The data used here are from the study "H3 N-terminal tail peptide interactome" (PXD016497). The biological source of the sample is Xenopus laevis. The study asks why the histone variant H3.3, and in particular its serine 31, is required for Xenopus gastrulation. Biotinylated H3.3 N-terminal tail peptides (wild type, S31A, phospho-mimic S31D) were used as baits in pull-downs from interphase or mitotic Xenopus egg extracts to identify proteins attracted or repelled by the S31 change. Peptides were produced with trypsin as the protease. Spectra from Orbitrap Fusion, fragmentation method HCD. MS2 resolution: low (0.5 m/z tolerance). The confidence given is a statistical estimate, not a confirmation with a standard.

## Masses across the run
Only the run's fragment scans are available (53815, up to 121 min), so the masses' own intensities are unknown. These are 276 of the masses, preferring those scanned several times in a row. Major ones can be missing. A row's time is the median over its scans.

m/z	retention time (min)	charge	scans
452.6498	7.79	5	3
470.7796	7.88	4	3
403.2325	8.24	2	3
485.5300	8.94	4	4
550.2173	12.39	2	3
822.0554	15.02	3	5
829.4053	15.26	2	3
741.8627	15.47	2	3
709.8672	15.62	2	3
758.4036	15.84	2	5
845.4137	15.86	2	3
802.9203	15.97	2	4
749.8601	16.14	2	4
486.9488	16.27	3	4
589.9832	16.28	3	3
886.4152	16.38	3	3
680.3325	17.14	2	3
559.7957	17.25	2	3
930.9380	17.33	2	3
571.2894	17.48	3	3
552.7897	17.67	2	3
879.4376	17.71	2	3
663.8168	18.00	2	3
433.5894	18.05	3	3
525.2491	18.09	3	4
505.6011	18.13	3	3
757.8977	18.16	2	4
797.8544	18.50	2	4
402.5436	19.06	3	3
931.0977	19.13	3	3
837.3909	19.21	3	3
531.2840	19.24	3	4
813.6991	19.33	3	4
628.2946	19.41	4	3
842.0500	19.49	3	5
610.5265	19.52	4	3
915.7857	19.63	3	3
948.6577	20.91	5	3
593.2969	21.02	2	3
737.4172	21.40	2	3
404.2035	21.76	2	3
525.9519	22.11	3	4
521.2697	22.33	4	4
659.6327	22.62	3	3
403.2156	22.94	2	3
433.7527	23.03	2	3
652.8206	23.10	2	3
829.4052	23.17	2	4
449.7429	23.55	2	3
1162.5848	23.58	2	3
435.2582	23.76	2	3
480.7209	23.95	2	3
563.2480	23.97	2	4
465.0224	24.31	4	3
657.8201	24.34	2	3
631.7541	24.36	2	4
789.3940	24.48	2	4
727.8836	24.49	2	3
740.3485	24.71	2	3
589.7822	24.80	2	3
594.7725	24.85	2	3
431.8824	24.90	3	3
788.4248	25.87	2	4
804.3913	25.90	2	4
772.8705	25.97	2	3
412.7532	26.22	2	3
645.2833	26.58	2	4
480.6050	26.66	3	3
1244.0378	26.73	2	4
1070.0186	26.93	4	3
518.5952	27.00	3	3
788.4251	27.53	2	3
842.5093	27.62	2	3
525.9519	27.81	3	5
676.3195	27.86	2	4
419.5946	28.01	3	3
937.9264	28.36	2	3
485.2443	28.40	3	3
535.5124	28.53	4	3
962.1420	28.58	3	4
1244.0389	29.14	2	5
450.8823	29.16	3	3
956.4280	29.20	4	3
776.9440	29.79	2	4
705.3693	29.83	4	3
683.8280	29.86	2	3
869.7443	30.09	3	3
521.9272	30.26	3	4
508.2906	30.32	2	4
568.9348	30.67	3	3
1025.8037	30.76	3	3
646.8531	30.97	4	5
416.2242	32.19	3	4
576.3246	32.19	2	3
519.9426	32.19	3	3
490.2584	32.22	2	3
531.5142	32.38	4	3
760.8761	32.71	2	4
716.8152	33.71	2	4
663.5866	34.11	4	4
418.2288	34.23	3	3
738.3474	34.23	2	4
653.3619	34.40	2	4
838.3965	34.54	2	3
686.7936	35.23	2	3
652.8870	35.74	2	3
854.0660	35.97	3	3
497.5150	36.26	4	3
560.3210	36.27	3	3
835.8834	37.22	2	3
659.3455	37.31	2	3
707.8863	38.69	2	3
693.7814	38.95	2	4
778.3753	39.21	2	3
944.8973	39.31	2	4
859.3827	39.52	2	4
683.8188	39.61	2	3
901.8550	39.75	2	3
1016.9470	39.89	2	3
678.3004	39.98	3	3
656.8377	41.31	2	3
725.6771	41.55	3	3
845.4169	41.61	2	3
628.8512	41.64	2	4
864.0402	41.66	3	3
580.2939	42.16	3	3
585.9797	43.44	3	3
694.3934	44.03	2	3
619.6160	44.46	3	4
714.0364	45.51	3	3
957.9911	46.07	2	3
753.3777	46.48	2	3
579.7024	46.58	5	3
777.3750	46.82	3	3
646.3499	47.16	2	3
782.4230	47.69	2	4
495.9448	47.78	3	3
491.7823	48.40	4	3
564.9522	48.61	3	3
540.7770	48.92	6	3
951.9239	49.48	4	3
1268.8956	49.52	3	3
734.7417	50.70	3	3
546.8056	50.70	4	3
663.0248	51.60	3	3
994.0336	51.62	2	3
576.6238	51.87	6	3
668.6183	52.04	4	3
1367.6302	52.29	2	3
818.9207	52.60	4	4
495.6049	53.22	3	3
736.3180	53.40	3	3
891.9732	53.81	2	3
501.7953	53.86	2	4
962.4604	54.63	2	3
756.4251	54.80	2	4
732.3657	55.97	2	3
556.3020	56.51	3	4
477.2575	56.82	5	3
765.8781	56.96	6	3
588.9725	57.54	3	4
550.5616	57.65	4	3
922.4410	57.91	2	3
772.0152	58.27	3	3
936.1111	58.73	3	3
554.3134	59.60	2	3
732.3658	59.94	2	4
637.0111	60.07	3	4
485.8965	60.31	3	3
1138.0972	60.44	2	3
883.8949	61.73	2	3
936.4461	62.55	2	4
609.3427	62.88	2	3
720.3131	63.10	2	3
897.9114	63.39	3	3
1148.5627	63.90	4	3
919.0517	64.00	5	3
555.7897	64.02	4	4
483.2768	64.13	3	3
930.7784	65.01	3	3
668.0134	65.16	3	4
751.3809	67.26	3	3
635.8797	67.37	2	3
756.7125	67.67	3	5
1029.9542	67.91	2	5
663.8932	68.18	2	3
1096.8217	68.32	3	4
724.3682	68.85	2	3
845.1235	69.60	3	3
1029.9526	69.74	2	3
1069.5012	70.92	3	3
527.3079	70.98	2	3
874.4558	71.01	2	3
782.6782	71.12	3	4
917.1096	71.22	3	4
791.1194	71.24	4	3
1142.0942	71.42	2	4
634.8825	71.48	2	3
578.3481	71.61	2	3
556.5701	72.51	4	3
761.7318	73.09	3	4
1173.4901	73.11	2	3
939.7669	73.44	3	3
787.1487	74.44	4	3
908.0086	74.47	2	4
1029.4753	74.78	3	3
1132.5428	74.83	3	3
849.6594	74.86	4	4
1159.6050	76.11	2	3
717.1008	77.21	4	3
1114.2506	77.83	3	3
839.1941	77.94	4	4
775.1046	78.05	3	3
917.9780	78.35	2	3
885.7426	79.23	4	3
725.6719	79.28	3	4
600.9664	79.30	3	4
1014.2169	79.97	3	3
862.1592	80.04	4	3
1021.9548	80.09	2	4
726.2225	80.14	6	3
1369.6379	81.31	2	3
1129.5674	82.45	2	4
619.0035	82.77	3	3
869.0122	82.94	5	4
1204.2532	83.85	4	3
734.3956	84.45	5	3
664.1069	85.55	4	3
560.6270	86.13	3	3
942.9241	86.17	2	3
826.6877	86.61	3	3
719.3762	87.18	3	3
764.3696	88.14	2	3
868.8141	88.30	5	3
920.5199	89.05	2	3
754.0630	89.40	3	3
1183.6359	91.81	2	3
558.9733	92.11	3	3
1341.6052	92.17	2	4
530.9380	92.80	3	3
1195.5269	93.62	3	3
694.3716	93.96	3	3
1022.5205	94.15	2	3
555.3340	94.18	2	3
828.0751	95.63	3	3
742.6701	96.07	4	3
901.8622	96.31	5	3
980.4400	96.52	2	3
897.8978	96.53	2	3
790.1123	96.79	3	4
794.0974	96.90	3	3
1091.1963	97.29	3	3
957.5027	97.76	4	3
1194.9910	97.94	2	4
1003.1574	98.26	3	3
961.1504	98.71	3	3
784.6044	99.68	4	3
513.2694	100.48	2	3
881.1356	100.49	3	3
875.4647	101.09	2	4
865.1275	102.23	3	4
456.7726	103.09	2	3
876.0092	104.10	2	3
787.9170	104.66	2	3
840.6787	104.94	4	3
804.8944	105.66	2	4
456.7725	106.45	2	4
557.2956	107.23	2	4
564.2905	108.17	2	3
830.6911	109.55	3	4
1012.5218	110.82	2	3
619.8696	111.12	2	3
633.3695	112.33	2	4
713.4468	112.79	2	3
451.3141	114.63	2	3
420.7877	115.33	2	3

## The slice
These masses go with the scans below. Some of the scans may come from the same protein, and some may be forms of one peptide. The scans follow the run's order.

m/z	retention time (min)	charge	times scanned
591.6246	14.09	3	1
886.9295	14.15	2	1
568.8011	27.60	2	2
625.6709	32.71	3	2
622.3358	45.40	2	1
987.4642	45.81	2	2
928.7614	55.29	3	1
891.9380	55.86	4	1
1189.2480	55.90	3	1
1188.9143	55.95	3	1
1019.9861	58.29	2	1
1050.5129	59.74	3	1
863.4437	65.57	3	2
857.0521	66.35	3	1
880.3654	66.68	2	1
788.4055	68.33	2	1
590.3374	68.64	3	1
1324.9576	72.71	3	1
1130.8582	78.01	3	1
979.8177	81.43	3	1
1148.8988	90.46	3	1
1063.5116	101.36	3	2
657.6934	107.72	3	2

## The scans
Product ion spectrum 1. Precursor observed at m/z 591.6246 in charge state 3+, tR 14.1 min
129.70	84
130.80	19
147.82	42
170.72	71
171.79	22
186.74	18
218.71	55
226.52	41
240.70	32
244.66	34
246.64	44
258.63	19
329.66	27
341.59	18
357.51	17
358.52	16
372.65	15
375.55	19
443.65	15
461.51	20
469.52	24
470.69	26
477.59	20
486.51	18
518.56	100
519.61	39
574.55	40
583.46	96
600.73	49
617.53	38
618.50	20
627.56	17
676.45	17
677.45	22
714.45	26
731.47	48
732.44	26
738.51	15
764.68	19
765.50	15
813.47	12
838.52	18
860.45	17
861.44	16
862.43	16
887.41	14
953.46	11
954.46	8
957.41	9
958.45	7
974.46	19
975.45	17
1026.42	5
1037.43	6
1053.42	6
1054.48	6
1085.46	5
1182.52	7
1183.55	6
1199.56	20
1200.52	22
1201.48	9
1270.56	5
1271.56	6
Top candidate: NMEKAPQNENVGSQVK
Estimated confidence: 0.99
From: Intracellular hyaluronan-binding protein 4.L (habp4.L, Q6PB22)
Explained peaks: 246.64 = y2, 461.51 = y4, 486.51 = b4-NH3, 518.56 = y5, 519.61 = y5 13C, 574.55 = b5, 600.73 = y11(2+), 617.53 = y6, 618.50 = y6 13C, 731.47 = y7, 732.44 = y7 13C, 764.68 = b14(2+) or y14(2+)

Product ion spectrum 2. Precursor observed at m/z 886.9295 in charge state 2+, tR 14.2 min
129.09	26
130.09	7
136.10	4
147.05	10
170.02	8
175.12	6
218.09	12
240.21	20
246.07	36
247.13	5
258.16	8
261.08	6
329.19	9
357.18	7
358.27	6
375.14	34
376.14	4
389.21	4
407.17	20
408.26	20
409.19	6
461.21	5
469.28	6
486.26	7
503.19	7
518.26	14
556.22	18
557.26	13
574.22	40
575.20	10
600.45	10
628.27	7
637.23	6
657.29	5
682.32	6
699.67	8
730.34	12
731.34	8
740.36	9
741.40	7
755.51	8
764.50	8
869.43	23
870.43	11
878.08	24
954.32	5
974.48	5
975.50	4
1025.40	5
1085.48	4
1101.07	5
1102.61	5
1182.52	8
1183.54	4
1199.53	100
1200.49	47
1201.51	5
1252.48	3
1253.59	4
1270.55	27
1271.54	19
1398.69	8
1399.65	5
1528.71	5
The same neutral mass as scan 1, at another charge and at about the same time. Shared peaks include scan 1's b5, y4, y5, y7 and y11(2+).
Top candidate: NMEKAPQNENVGSQVK
Estimated confidence: 0.99
From: Intracellular hyaluronan-binding protein 4.L (habp4.L, Q6PB22)
Explained peaks: 129.09 = y1-H2O, 147.05 = y1, 218.09 = a2, 246.07 = b2 or y2, 375.14 = b3, 376.14 = b3 13C, 461.21 = y4, 486.26 = b4-NH3, 503.19 = b4, 518.26 = y5, 556.22 = b5-H2O, 574.22 = b5, 575.20 = b5 13C, 600.45 = y11(2+), 628.27 = b11(2+), 699.67 = y13(2+), 731.34 = y7, 878.08 = prec-H2O(2+), 974.48 = y9, 975.50 = y9 13C, 1025.40 = b9-NH3, 1085.48 = y10-NH3, 1102.61 = y10, 1182.52 = y11-NH3, 1183.54 = y11-NH3 13C, 1199.53 = y11, 1200.49 = y11 13C, 1252.48 = y12-H2O, 1253.59 = y12-NH3, 1270.55 = y12, 1271.54 = y12 13C, 1398.69 = y13

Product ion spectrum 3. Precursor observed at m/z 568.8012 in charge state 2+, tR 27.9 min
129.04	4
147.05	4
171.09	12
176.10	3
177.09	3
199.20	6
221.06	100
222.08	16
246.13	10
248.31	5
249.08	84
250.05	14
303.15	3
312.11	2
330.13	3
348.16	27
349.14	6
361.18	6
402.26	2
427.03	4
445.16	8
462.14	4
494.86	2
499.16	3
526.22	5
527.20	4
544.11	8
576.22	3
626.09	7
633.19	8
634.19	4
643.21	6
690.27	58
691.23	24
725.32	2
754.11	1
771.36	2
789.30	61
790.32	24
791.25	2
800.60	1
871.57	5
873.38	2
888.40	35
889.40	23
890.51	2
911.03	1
Top candidate: TFVVGGNTDVK
Estimated confidence: 0.99
From: Intracellular hyaluronan-binding protein 4.L (habp4.L, Q6PB22)
Explained peaks: 129.04 = y1-H2O, 147.05 = y1, 221.06 = a2, 246.13 = y2, 249.08 = b2, 330.13 = b3-H2O, 348.16 = b3, 361.18 = y3, 445.16 = y4-NH3 or y9(2+), 462.14 = y4, 576.22 = y5, 633.19 = y6, 634.19 = y6 13C, 690.27 = y7, 691.23 = y7 13C, 771.36 = y8-H2O, 789.30 = y8, 790.32 = y8 13C, 873.38 = b9-H2O, 888.40 = y9, 889.40 = y9 13C

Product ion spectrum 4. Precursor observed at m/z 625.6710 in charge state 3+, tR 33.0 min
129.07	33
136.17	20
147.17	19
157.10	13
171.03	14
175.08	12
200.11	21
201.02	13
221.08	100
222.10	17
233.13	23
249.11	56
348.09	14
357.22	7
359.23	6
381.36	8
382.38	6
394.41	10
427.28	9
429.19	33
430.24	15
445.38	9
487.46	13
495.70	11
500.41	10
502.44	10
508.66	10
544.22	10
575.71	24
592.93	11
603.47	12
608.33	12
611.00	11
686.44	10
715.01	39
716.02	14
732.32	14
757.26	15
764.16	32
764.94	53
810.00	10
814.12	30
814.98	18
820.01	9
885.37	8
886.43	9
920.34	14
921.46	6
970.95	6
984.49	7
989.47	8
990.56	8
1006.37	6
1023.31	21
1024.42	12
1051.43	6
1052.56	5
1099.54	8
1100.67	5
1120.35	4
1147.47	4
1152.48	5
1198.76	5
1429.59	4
Against scan 3, this peptide measures about 738.40 Da heavier. Shared peaks include scan 3's b2, b3 and y1. Moved by the same mass: scan 3's y2 to 984.49 (y9 here), y3 to 1099.54 (y10 here).
Top candidate: TFVVGGNTDVKVTQPGQK
Estimated confidence: 0.99
From: Intracellular hyaluronan-binding protein 4.L (habp4.L, Q6PB22)
Explained peaks: 129.07 = y1-H2O, 147.17 = y1, 221.08 = a2, 249.11 = b2, 348.09 = b3, 429.19 = y4, 495.70 = b10(2+), 686.44 = y13(2+), 715.01 = y14(2+), 757.26 = y7, 764.16 = y15(2+), 814.12 = y16(2+), 885.37 = y8, 984.49 = y9, 1099.54 = y10, 1100.67 = y10 13C, 1429.59 = b14-NH3

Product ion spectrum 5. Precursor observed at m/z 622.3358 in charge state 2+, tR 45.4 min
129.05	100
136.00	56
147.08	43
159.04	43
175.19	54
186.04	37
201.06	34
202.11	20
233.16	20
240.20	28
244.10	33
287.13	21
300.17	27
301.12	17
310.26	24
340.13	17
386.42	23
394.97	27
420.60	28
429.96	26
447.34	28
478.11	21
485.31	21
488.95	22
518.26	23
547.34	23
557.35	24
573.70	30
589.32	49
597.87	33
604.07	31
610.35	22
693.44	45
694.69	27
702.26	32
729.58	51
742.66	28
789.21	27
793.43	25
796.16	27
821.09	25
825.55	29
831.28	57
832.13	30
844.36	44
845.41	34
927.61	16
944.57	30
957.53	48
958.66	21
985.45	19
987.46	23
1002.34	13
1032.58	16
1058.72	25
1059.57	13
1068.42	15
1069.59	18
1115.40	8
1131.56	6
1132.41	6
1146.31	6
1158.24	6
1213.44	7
Top candidate: NANIEIALTER
Estimated confidence: 0.99
From: DNA polymerase alpha catalytic subunit (pola1, Q9DE46)
Explained peaks: 175.19 = y1, 186.04 = b2, 287.13 = y2-NH3, 300.17 = b3, 518.26 = y4, 589.32 = y5, 702.26 = y6, 831.28 = y7, 832.13 = y7 13C, 944.57 = y8, 1058.72 = y9, 1059.57 = y9 13C, 1069.59 = b10

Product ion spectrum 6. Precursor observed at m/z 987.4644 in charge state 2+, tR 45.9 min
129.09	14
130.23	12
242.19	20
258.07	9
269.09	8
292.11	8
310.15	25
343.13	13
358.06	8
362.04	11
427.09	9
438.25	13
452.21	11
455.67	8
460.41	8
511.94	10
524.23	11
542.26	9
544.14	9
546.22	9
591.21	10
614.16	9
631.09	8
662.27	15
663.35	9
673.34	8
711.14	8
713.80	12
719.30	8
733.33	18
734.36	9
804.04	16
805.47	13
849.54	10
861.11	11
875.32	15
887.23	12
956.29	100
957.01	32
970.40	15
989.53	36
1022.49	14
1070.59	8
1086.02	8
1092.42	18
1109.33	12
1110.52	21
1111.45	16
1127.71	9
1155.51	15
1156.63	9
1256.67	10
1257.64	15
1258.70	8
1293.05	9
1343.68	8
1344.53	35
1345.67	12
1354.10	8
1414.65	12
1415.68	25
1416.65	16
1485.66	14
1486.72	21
Top candidate: TTGTQAASFSFAAAADNSQK
Estimated confidence: 0.99
From: Nuclear pore complex protein Nup153 (ranbp2.L, A0A8J1MB46)
Explained peaks: 129.09 = y1-H2O, 258.07 = y2-NH3, 343.13 = b4-H2O, 362.04 = y3, 511.94 = y10(2+), 542.26 = b6-H2O, 591.21 = y5, 614.16 = b7-NH3, 662.27 = y6, 733.33 = y7, 734.36 = y7 13C, 875.32 = y9, 1022.49 = y10, 1092.42 = y11-NH3, 1256.67 = y12, 1343.68 = y13, 1414.65 = y14, 1485.66 = y15

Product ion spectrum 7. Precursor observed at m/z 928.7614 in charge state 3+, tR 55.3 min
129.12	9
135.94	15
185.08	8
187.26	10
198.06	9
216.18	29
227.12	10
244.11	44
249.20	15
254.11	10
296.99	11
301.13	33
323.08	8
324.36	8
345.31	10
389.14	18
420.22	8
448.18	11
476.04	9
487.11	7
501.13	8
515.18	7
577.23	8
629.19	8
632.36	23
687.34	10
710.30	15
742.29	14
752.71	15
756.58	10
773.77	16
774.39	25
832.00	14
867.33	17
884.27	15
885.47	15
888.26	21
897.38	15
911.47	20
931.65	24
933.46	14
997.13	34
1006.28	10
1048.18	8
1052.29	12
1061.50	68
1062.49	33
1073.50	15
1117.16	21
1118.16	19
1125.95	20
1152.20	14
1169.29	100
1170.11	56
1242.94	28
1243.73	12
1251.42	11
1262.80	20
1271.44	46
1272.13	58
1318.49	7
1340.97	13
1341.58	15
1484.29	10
Top candidate: NEGFSQEMSLDEWRSLQDQNRSK
Estimated confidence: 0.90
From: Intracellular hyaluronan-binding protein 4.L (habp4.L, Q6PB22)
Explained peaks: 129.12 = y1-H2O, 216.18 = a2 or y2-H2O, 227.12 = b2-NH3, 244.11 = b2, 301.13 = b3, 420.22 = a4, 448.18 = b4, 487.11 = y4-NH3, 632.36 = y5, 773.77 = y12(2+) or y19-H2O(3+), 888.26 = y14(2+), 931.65 = y15(2+), 997.13 = y16(2+), 1061.50 = y17(2+), 1125.95 = y18(2+), 1169.29 = y19(2+), 1242.94 = y20(2+), 1271.44 = y21(2+)

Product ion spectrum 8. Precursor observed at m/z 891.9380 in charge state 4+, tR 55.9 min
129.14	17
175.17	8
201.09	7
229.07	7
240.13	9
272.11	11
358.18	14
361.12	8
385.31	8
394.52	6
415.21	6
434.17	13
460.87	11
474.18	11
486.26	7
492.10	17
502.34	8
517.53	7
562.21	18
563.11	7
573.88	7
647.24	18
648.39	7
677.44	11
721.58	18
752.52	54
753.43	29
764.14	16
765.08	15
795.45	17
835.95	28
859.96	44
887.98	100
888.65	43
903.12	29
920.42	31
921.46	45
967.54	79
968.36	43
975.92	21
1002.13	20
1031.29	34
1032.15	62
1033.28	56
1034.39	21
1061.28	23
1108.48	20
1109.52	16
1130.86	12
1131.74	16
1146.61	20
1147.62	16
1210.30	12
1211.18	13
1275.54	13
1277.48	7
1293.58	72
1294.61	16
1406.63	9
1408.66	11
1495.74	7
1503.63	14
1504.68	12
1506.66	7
Top candidate: EVRPNIMDRSNEYSIEKPMEILDQDKQMR
Estimated confidence: 0.99
From: Intracellular hyaluronan-binding protein 4.L (habp4.L, Q6PB22)
Explained peaks: 175.17 = y1, 201.09 = a2, 229.07 = b2, 385.31 = b3, 434.17 = y3, 460.87 = y7(2+), 517.53 = y8(2+), 562.21 = y4, 563.11 = y4 13C, 573.88 = y9(2+), 677.44 = y5, 721.58 = b12(2+), 752.52 = y12(2+), 764.14 = b19(3+), 903.12 = b15(2+), 920.42 = y7, 967.54 = b16(2+), 1002.13 = b25(3+), 1031.29 = b17(2+), 1130.86 = b28(3+), 1146.61 = y9, 1147.62 = y9 13C, 1210.30 = b20(2+), 1275.54 = y10, 1406.63 = y11, 1503.63 = y12, 1504.68 = y12 13C

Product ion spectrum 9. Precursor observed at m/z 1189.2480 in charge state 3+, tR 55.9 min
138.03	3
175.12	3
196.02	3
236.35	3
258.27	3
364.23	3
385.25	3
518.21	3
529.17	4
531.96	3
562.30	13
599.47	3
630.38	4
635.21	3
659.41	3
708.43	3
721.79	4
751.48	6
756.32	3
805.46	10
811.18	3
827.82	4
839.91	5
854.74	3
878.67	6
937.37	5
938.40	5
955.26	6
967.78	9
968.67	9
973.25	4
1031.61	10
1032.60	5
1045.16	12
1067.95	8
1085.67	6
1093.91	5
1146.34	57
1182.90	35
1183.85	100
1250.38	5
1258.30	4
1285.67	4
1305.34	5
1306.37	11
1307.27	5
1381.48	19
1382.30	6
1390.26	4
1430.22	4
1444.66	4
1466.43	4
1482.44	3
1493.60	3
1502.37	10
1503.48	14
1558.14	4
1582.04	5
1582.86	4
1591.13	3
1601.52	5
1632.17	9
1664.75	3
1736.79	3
Top candidate: EVRPNIMDRSNEYSIEKPMEILDQDKQMR via the M+1 peak
Estimated confidence: 0.90
From: Intracellular hyaluronan-binding protein 4.L (habp4.L, Q6PB22)
Explained peaks: 175.12 = y1, 385.25 = b3, 562.30 = y4, 805.46 = y6, 938.40 = b8-NH3, 955.26 = b8, 967.78 = b16(2+), 1031.61 = b17(2+), 1146.34 = y9, 1182.90 = prec-H2O(3+), 1183.85 = y19(2+), 1444.66 = b24(2+), 1502.37 = b25(2+), 1503.48 = y12

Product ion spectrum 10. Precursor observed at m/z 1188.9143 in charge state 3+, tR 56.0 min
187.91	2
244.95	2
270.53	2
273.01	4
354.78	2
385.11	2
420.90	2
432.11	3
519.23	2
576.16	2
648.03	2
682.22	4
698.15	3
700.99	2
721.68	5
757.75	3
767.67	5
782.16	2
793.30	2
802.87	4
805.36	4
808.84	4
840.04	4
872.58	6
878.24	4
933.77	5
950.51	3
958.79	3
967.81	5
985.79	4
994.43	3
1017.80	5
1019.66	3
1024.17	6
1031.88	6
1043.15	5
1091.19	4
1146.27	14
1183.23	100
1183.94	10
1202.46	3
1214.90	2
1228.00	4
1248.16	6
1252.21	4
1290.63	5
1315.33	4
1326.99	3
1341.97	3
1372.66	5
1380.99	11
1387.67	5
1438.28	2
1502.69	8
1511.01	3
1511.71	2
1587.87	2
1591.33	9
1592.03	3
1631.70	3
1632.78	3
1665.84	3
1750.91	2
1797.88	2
Top candidate: EVRPNIMDRSNEYSIEKPMEILDQDKQMR
Estimated confidence: 0.90
From: Intracellular hyaluronan-binding protein 4.L (habp4.L, Q6PB22)
Explained peaks: 385.11 = b3, 802.87 = b13(2+), 805.36 = y6, 1183.23 = prec-H2O(3+), 1183.94 = y19(2+), 1380.99 = b23(2+), 1502.69 = b25(2+), 1631.70 = y13, 1632.78 = y13 13C

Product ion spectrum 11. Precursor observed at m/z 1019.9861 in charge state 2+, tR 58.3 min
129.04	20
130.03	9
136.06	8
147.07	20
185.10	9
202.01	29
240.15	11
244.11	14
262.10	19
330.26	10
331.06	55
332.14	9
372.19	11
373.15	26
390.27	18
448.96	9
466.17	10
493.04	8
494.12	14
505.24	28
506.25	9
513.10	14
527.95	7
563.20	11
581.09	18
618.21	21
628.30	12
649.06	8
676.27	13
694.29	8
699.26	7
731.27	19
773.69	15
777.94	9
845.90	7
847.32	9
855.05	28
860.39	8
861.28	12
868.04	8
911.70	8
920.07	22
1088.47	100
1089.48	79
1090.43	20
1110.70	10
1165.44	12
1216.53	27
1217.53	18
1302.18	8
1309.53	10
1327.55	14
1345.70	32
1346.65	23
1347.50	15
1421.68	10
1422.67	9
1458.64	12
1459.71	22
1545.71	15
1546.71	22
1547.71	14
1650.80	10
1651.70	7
Top candidate: SNEYSIEKPMEILDQDK
Estimated confidence: 0.99
From: Intracellular hyaluronan-binding protein 4.L (habp4.L, Q6PB22)
Explained peaks: 129.04 = y1-H2O, 136.06 = immonium Y, 147.07 = y1, 185.10 = b2-NH3, 202.01 = b2, 244.11 = y2-H2O, 262.10 = y2, 331.06 = b3, 372.19 = y3-H2O, 373.15 = y3-NH3, 390.27 = y3, 466.17 = a4, 494.12 = b4, 505.24 = y4, 506.25 = y4 13C, 563.20 = b5-H2O, 581.09 = b5, 618.21 = y5, 676.27 = b6-H2O, 694.29 = b6, 731.27 = y6, 845.90 = y14-H2O(2+), 855.05 = y14(2+), 860.39 = y7, 1088.47 = y9, 1089.48 = y9 13C, 1216.53 = y10, 1217.53 = y10 13C, 1345.70 = y11, 1346.65 = y11 13C, 1421.68 = b12, 1422.67 = b12 13C, 1458.64 = y12, 1545.71 = y13

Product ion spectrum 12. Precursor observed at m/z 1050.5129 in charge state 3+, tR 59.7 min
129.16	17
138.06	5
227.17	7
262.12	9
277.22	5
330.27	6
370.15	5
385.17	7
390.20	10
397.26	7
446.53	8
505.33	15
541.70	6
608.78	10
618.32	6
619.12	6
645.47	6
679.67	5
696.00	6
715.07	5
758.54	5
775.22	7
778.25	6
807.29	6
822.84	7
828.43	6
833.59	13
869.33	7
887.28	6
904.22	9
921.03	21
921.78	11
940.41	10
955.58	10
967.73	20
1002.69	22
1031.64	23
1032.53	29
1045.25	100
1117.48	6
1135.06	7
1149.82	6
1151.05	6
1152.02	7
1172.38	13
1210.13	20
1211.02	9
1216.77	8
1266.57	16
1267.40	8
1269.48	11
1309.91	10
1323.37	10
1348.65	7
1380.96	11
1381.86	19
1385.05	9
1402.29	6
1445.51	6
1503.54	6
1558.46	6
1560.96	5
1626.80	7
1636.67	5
Against scan 10, the neutral mass is about 415.20 Da lighter. Recurring here: scan 10's b3 and b23(2+). Shifted by that mass: that scan's y6 to 390.20 (y3 here), y13 to 1216.77 (y10 here).
Top candidate: EVRPNIMDRSNEYSIEKPMEILDQDK
Estimated confidence: 0.90
From: Intracellular hyaluronan-binding protein 4.L (habp4.L, Q6PB22)
Explained peaks: 129.16 = y1-H2O, 262.12 = y2, 385.17 = b3, 390.20 = y3, 505.33 = y4, 608.78 = y10(2+), 618.32 = y5, 921.03 = b23(3+), 955.58 = b8, 967.73 = b16(2+) or y16-H2O(2+), 1031.64 = b17(2+), 1210.13 = b20(2+), 1216.77 = y10, 1266.57 = b21(2+), 1323.37 = b22(2+), 1380.96 = b23(2+)

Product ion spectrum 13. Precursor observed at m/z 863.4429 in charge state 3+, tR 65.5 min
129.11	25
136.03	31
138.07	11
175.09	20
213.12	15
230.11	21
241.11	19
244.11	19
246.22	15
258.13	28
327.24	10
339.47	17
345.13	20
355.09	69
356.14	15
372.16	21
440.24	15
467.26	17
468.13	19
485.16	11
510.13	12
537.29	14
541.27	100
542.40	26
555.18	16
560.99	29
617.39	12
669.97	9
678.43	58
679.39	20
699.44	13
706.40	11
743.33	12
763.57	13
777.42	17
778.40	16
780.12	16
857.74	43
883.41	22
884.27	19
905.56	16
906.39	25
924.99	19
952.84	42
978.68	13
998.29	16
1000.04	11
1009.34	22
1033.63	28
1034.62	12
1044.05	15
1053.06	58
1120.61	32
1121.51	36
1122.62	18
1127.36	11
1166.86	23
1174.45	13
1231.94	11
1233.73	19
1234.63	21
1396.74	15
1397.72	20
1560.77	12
Top candidate: QENLSIDTQYYLSQQVHPVVAR
Estimated confidence: 0.99
From: DNA polymerase alpha catalytic subunit (pola1, Q9DE46)
Explained peaks: 136.03 = immonium Y, 175.09 = y1, 230.11 = a2, 241.11 = b2-NH3, 246.22 = y2, 258.13 = b2, 327.24 = y3-H2O, 345.13 = y3, 355.09 = b3-NH3, 356.14 = b3-NH3 13C, 372.16 = b3, 467.26 = b4-H2O, 468.13 = b4-NH3, 485.16 = b4, 541.27 = y5, 542.40 = y5 13C, 555.18 = b5-NH3, 560.99 = y10(2+), 617.39 = y11(2+), 678.43 = y6, 679.39 = y6 13C, 777.42 = y7, 857.74 = prec-H2O(3+), 883.41 = b8-H2O, 905.56 = y8, 906.39 = b15(2+), 952.84 = y16(2+), 1000.04 = y17-H2O(2+), 1009.34 = y17(2+), 1033.63 = y9, 1034.62 = y9 13C, 1120.61 = y10, 1174.45 = b10-H2O, 1233.73 = y11, 1396.74 = y12

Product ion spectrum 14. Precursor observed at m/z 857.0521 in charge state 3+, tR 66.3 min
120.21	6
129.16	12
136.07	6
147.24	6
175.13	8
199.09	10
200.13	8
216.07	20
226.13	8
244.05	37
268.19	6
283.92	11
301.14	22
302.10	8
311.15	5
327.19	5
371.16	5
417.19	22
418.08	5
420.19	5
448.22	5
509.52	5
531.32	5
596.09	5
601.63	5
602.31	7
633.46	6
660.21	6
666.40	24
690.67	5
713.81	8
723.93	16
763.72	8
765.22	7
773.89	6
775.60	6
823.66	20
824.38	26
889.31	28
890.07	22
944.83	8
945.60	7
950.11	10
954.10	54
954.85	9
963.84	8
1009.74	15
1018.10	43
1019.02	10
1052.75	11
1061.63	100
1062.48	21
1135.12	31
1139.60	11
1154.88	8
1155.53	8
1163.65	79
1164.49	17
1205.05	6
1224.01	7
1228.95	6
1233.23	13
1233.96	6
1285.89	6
Against scan 7, the neutral mass is about 215.13 Da lighter. Shared peaks include scan 7's b2, b3 and b4. Moved by the same mass, divided by the ion's charge: that scan's y5 to 417.19 (y3 here), y15(2+) to 824.38 (y13(2+) here), y16(2+) to 889.31 (y14(2+) here), y17(2+) to 954.10 (y15(2+) here), y18(2+) to 1018.10 (y16(2+) here).
Top candidate: NEGFSQEMSLDEWRSLQDQNR
Estimated confidence: 0.99
From: Intracellular hyaluronan-binding protein 4.L (habp4.L, Q6PB22)
Explained peaks: 120.21 = immonium F, 175.13 = y1, 216.07 = a2, 226.13 = b2-H2O, 244.05 = b2, 283.92 = b3-NH3, 301.14 = b3, 417.19 = y3, 418.08 = y3 13C, 420.19 = a4, 448.22 = b4, 660.21 = y5, 666.40 = y10(2+), 723.93 = y11(2+), 824.38 = y13(2+), 889.31 = y14(2+), 954.10 = y15(2+), 1018.10 = y16(2+), 1061.63 = y17(2+), 1135.12 = y18(2+), 1163.65 = y19(2+)

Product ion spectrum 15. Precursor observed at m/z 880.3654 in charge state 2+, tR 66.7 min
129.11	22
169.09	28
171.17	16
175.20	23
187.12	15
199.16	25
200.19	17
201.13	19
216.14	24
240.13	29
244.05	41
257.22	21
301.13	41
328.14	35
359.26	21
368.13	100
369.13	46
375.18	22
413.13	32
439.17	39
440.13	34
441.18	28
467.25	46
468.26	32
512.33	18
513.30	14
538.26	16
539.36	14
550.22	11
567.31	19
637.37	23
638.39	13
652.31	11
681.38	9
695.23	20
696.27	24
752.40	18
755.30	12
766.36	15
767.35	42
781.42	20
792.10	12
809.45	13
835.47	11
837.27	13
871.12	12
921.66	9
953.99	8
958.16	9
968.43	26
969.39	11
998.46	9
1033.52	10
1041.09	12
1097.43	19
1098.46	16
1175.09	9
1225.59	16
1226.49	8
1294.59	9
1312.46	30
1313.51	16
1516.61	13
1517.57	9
Compared with scan 14, this peptide measures about 809.42 Da lighter. Recurring here: scan 14's b2, b3 and y1.
Top candidate: NEGFSQEMSLDEW(+31.99)R
Estimated confidence: 0.85
From: Intracellular hyaluronan-binding protein 4.L (habp4.L, Q6PB22)
Explained peaks: 175.20 = y1, 216.14 = a2, 244.05 = b2, 301.13 = b3, 375.18 = y2-H2O, 637.37 = y4, 837.27 = y6, 968.43 = y7, 969.39 = y7 13C, 1097.43 = y8, 1098.46 = y8 13C, 1225.59 = y9, 1226.49 = y9 13C, 1294.59 = y10-H2O, 1312.46 = y10, 1313.51 = y10 13C, 1516.61 = y12, 1517.57 = y12 13C

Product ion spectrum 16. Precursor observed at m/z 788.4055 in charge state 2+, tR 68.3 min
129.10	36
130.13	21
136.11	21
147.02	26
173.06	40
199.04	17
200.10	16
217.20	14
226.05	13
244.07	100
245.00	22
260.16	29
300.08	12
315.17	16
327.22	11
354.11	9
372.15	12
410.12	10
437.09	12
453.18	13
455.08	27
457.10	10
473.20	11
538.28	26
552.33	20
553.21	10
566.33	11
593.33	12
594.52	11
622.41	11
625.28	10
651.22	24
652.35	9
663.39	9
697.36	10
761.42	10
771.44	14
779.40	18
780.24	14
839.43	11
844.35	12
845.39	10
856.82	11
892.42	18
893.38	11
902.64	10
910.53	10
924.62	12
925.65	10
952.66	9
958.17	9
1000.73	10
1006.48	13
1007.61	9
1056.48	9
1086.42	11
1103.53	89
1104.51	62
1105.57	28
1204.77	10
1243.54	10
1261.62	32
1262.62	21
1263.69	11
Top candidate: DGAAGTPNLQLYDLK
Estimated confidence: 0.99
From: Eukaryotic translation initiation factor 2A (eif2a.L, A0A1L8GAF3)
Explained peaks: 129.10 = y1-H2O, 136.11 = immonium Y, 147.02 = y1, 173.06 = b2, 226.05 = b3-H2O, 244.07 = b3, 260.16 = y2, 315.17 = b4, 354.11 = b5-H2O, 372.15 = b5, 455.08 = b6-H2O, 473.20 = b6, 538.28 = y4, 552.33 = y9(2+) or b7-H2O, 651.22 = y5, 652.35 = y5 13C, 761.42 = y6-H2O, 892.42 = y7, 893.38 = y7 13C, 1006.48 = y8, 1007.61 = y8 13C, 1103.53 = y9, 1104.51 = y9 13C, 1204.77 = y10, 1261.62 = y11, 1262.62 = y11 13C

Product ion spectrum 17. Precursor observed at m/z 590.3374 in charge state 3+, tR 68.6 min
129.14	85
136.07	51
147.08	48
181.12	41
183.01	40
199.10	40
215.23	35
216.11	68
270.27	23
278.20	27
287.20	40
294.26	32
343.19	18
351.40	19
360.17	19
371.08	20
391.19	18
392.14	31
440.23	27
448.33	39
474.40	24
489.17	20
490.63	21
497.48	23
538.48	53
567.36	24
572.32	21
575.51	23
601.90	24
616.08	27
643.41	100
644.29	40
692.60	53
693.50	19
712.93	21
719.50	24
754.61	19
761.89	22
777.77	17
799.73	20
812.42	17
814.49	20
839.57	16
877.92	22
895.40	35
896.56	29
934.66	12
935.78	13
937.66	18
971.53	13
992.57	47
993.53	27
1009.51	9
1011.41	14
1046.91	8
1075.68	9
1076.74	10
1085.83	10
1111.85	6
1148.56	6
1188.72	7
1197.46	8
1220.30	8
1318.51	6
Top candidate: SQAVPIT(+79.97)PPPVITLKK
Estimated confidence: 0.98
From: DNA polymerase alpha catalytic subunit (pola1, Q9DE46)
Explained peaks: 129.14 = y1-H2O, 147.08 = y1, 216.11 = b2, 287.20 = b3, 351.40 = y6(2+), 392.14 = y10(3+), 448.33 = y8(2+), 489.17 = y4 or y13-H2O(3+), 538.48 = y10-H3PO4(2+), 643.41 = y12-H3PO4(2+), 692.60 = y12(2+), 777.77 = y14(2+), 812.42 = b15(2+), 971.53 = b9, 992.57 = y9, 993.53 = y9 13C, 1075.68 = y10-H3PO4, 1188.72 = y11-H3PO4

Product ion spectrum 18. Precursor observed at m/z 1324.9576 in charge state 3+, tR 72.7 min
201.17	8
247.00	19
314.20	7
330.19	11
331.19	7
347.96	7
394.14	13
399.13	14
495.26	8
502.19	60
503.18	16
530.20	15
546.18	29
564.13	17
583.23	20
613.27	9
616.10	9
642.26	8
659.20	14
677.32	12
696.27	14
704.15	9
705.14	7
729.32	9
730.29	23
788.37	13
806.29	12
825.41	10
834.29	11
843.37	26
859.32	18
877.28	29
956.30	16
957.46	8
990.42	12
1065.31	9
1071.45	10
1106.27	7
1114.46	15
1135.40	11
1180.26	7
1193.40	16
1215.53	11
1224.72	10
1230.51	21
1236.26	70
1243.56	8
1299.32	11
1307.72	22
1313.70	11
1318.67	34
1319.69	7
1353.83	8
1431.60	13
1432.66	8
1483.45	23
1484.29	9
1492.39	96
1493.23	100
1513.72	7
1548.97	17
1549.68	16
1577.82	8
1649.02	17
Top candidate: EAFSEIEAIPVEEQIETTETTEATEEEHAKVPEEK
Estimated confidence: 0.90
From: Intracellular hyaluronan-binding protein 4.L (habp4.L, Q6PB22)
Explained peaks: 201.17 = b2, 347.96 = b3, 502.19 = y4, 503.18 = y4 13C, 546.18 = b5-H2O, 564.13 = b5, 583.23 = y5-H2O, 659.20 = b6-H2O, 677.32 = b6, 729.32 = y6, 788.37 = b7-H2O, 806.29 = b7, 859.32 = b8-H2O, 877.28 = b8, 990.42 = b9, 1135.40 = y20-H2O(2+), 1180.26 = y31(3+), 1318.67 = prec-H2O(3+), 1492.39 = y26(2+), 1548.97 = y27(2+), 1649.02 = y29(2+)

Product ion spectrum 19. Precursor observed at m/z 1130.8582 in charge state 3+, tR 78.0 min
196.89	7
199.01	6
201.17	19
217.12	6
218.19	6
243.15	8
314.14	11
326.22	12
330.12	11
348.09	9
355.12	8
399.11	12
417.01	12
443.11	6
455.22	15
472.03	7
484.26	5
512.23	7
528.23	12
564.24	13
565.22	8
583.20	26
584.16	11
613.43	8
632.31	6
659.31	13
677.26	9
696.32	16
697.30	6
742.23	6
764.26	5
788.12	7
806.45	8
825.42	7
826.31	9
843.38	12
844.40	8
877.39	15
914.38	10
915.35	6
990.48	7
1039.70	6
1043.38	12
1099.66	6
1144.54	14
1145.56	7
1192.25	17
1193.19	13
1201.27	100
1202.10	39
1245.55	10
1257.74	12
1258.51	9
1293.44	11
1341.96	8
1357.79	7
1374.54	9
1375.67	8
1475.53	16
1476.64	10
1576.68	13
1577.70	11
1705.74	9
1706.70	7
Against scan 18, this peptide measures about 582.30 Da lighter. Shared peaks include that scan's b2, b3, b5, b6, b7, b8 and b9. Moved by the same mass, divided by the ion's charge: that scan's y26(2+) to 1201.27 (y21(2+) here), y27(2+) to 1257.74 (y22(2+) here), y29(2+) to 1357.79 (y24(2+) here).
Top candidate: EAFSEIEAIPVEEQIETTETTEATEEEHAK
Estimated confidence: 0.99
From: Intracellular hyaluronan-binding protein 4.L (habp4.L, Q6PB22)
Explained peaks: 201.17 = b2, 218.19 = y2, 330.12 = b3-H2O, 348.09 = b3, 355.12 = y3, 484.26 = y4, 564.24 = b5, 613.43 = y5, 659.31 = b6-H2O, 677.26 = b6, 742.23 = y6, 806.45 = b7, 825.42 = y7-H2O, 826.31 = y7-NH3, 843.38 = y7, 844.40 = y7 13C, 877.39 = b8, 914.38 = y8, 915.35 = y8 13C, 990.48 = b9, 1043.38 = y9, 1144.54 = y10, 1145.56 = y10 13C, 1192.25 = y21-H2O(2+), 1201.27 = y21(2+), 1245.55 = y11, 1257.74 = y22(2+), 1293.44 = y23(2+), 1357.79 = y24(2+), 1374.54 = y12, 1375.67 = y12 13C, 1475.53 = y13, 1476.64 = y13 13C, 1576.68 = y14, 1577.70 = y14 13C, 1705.74 = y15, 1706.70 = y15 13C

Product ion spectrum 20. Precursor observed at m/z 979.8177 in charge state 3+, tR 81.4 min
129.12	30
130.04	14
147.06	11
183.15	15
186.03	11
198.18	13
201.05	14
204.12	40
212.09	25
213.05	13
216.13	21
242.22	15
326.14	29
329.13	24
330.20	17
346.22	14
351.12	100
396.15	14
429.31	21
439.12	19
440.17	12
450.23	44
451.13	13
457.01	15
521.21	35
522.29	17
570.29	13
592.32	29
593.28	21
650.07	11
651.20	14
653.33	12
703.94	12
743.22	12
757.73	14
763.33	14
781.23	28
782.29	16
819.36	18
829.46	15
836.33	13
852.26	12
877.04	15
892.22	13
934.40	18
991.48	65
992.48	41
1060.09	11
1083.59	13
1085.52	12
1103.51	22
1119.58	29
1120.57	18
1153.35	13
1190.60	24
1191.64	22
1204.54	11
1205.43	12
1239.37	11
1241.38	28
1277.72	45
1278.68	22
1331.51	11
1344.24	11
Top candidate: AGISQPNIASSGFTNNTSAQGDNLAAVFGK
Estimated confidence: 0.99
From: Nuclear pore complex protein Nup153 (ranbp2.L, A0A8J1MB46)
Explained peaks: 129.12 = b2, 147.06 = y1, 204.12 = y2, 242.22 = b3, 329.13 = b4, 351.12 = y3, 450.23 = y4, 451.13 = y4 13C, 521.21 = y5, 592.32 = y6, 763.33 = b8-H2O, 819.36 = y8, 934.40 = y9, 991.48 = y10, 992.48 = y10 13C, 1060.09 = b22(2+), 1083.59 = b12, 1119.58 = y11, 1120.57 = y11 13C, 1190.60 = y12, 1191.64 = y12 13C, 1241.38 = y25(2+), 1277.72 = y13, 1278.68 = y13 13C, 1331.51 = b14

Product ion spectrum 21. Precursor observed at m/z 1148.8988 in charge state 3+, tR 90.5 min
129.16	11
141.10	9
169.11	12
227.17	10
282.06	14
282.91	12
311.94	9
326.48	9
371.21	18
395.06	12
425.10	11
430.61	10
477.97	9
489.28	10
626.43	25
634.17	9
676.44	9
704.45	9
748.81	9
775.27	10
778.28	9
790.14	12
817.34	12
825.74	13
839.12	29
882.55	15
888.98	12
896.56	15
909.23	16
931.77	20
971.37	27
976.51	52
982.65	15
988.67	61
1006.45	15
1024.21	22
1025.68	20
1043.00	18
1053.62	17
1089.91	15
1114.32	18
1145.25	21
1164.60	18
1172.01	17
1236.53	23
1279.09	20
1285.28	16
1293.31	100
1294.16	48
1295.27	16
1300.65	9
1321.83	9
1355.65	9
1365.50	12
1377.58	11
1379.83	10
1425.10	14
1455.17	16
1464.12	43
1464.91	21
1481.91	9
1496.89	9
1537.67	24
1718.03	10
Top candidate: VR(+0.98)REEAFPHEVINVLADAPNPDDPEDFPALA
Estimated confidence: 0.30
Not ruled out: VRR(+0.98)EEAFPHEVINVLADAPNPDDPEDFPALA - 0.30; VRREEAFPHEVIN(+0.98)VLADAPNPDDPEDFPALA - 0.05; VRREEAFPHEVINVLADAPNPDDPEDFPALA via the M+1 peak - 0.05
From: Intracellular hyaluronan-binding protein 4.L (habp4.L, Q6PB22), if the peptide is right
Explained peaks (best match): 129.16 = b2(2+), 371.21 = y4, 676.44 = b11(2+), 790.14 = b13(2+), 931.77 = b16(2+), 976.51 = b26(3+), 988.67 = b17(2+), 1025.68 = b27(3+), 1236.53 = b22(2+), 1279.09 = y24(2+), 1293.31 = b23(2+), 1300.65 = y12, 1455.17 = b26-H2O(2+), 1464.12 = b26(2+), 1537.67 = b27(2+)

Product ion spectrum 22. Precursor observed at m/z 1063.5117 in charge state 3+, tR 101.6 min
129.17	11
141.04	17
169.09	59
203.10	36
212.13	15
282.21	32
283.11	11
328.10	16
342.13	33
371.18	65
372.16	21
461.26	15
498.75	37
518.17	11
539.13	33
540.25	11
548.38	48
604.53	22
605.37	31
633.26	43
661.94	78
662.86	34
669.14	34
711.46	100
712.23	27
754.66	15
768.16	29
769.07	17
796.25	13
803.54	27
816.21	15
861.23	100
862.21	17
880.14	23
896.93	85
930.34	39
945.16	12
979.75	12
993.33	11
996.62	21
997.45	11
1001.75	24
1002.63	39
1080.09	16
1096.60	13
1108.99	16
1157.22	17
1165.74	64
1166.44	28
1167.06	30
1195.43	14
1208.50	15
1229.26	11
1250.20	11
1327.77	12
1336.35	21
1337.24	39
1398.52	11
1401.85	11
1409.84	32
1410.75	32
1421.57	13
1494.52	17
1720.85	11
Top candidate: REEAFPHEVINVLADAPNPDDPEDFPALA
Estimated confidence: 0.99
From: Intracellular hyaluronan-binding protein 4.L (habp4.L, Q6PB22)
Explained peaks: 129.17 = a1, 203.10 = y2, 371.18 = y4, 372.16 = y4 13C, 498.75 = b8(2+), 518.17 = y5, 548.38 = b9(2+), 633.26 = y6 or b5, 661.94 = b11(2+), 711.46 = b12(2+), 768.16 = b13(2+), 803.54 = b14(2+), 861.23 = b15(2+), 896.93 = b16(2+), 945.16 = b17(2+), 996.62 = b8, 997.45 = b8 13C, 1165.74 = b21(2+), 1208.50 = b10, 1336.35 = b24(2+), 1409.84 = b25(2+), 1421.57 = b12, 1720.85 = b15

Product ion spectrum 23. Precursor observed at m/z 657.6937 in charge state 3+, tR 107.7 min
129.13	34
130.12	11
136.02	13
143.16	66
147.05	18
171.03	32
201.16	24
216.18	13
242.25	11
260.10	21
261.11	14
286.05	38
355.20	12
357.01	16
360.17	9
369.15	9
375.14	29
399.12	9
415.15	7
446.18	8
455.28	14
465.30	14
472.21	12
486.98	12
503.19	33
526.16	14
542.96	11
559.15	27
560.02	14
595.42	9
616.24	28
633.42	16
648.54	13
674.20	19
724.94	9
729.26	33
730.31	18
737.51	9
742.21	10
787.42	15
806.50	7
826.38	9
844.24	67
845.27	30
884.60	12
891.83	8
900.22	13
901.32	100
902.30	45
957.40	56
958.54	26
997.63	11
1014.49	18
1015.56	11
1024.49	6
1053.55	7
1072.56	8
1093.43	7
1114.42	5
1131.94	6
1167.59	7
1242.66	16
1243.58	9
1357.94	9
Top candidate: AVDLSKDDLLGDLLQDLK
Estimated confidence: 0.99
From: DNA polymerase alpha catalytic subunit (pola1, Q9DE46)
Explained peaks: 129.13 = y1-H2O, 143.16 = a2, 147.05 = y1, 171.03 = b2, 260.10 = y2, 286.05 = b3, 375.14 = y3, 399.12 = b4, 503.19 = y4, 616.24 = y5, 729.26 = b7, 730.31 = b7 13C, 787.42 = y14(2+), 826.38 = y7-H2O or b8-H2O, 844.24 = b8, 845.27 = b8 13C, 901.32 = y8, 902.30 = y8 13C, 957.40 = b9, 958.54 = b9 13C, 1014.49 = y9, 1015.56 = y9 13C, 1053.55 = b10-NH3, 1242.66 = y11 or b12

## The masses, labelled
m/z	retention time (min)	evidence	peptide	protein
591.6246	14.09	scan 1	NMEKAPQNENVGSQVK	habp4.L
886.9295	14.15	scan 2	NMEKAPQNENVGSQVK	habp4.L
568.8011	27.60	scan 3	TFVVGGNTDVK	habp4.L
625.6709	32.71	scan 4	TFVVGGNTDVKVTQPGQK	habp4.L
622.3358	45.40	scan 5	NANIEIALTER	pola1
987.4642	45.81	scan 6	TTGTQAASFSFAAAADNSQK	ranbp2.L
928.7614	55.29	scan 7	NEGFSQEMSLDEWRSLQDQNRSK	habp4.L
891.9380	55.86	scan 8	EVRPNIMDRSNEYSIEKPMEILDQDKQMR	habp4.L
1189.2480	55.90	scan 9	EVRPNIMDRSNEYSIEKPMEILDQDKQMR via the M+1 peak	habp4.L
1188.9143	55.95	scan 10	EVRPNIMDRSNEYSIEKPMEILDQDKQMR	habp4.L
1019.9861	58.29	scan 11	SNEYSIEKPMEILDQDK	habp4.L
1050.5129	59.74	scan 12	EVRPNIMDRSNEYSIEKPMEILDQDK	habp4.L
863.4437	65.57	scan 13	QENLSIDTQYYLSQQVHPVVAR	pola1
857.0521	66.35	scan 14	NEGFSQEMSLDEWRSLQDQNR	habp4.L
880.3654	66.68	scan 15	NEGFSQEMSLDEW(+31.99)R	habp4.L
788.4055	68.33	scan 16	DGAAGTPNLQLYDLK	eif2a.L
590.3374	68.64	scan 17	SQAVPIT(+79.97)PPPVITLKK	pola1
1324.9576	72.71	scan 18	EAFSEIEAIPVEEQIETTETTEATEEEHAKVPEEK	habp4.L
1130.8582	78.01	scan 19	EAFSEIEAIPVEEQIETTETTEATEEEHAK	habp4.L
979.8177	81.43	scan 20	AGISQPNIASSGFTNNTSAQGDNLAAVFGK	ranbp2.L
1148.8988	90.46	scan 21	VR(+0.98)REEAFPHEVINVLADAPNPDDPEDFPALA (only a guess)	habp4.L, if the peptide is right
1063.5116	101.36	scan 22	REEAFPHEVINVLADAPNPDDPEDFPALA	habp4.L
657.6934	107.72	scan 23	AVDLSKDDLLGDLLQDLK	pola1

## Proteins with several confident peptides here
- Scans 1, 2, 3, 4, 7, 8, 9, 10, 11, 12, 14, 15, 18, 19 and 22: 12 peptides of Intracellular hyaluronan-binding protein 4.L (habp4.L, Q6PB22). These scans cover residues 108-125, 130-145, 157-185, 245-302 and 376-404 of its 404 residues. Scan 21 may belong here too.
- Scans 5, 13, 17 and 23: 4 peptides of DNA polymerase alpha catalytic subunit (pola1, Q9DE46). These scans cover residues 139-172, 606-616 and 1197-1218 of its 1458 residues.
- Scans 6 and 20: 2 peptides of Nuclear pore complex protein Nup153 (ranbp2.L, A0A8J1MB46). These scans cover residues 1440-1469 and 1562-1581 of its 2931 residues.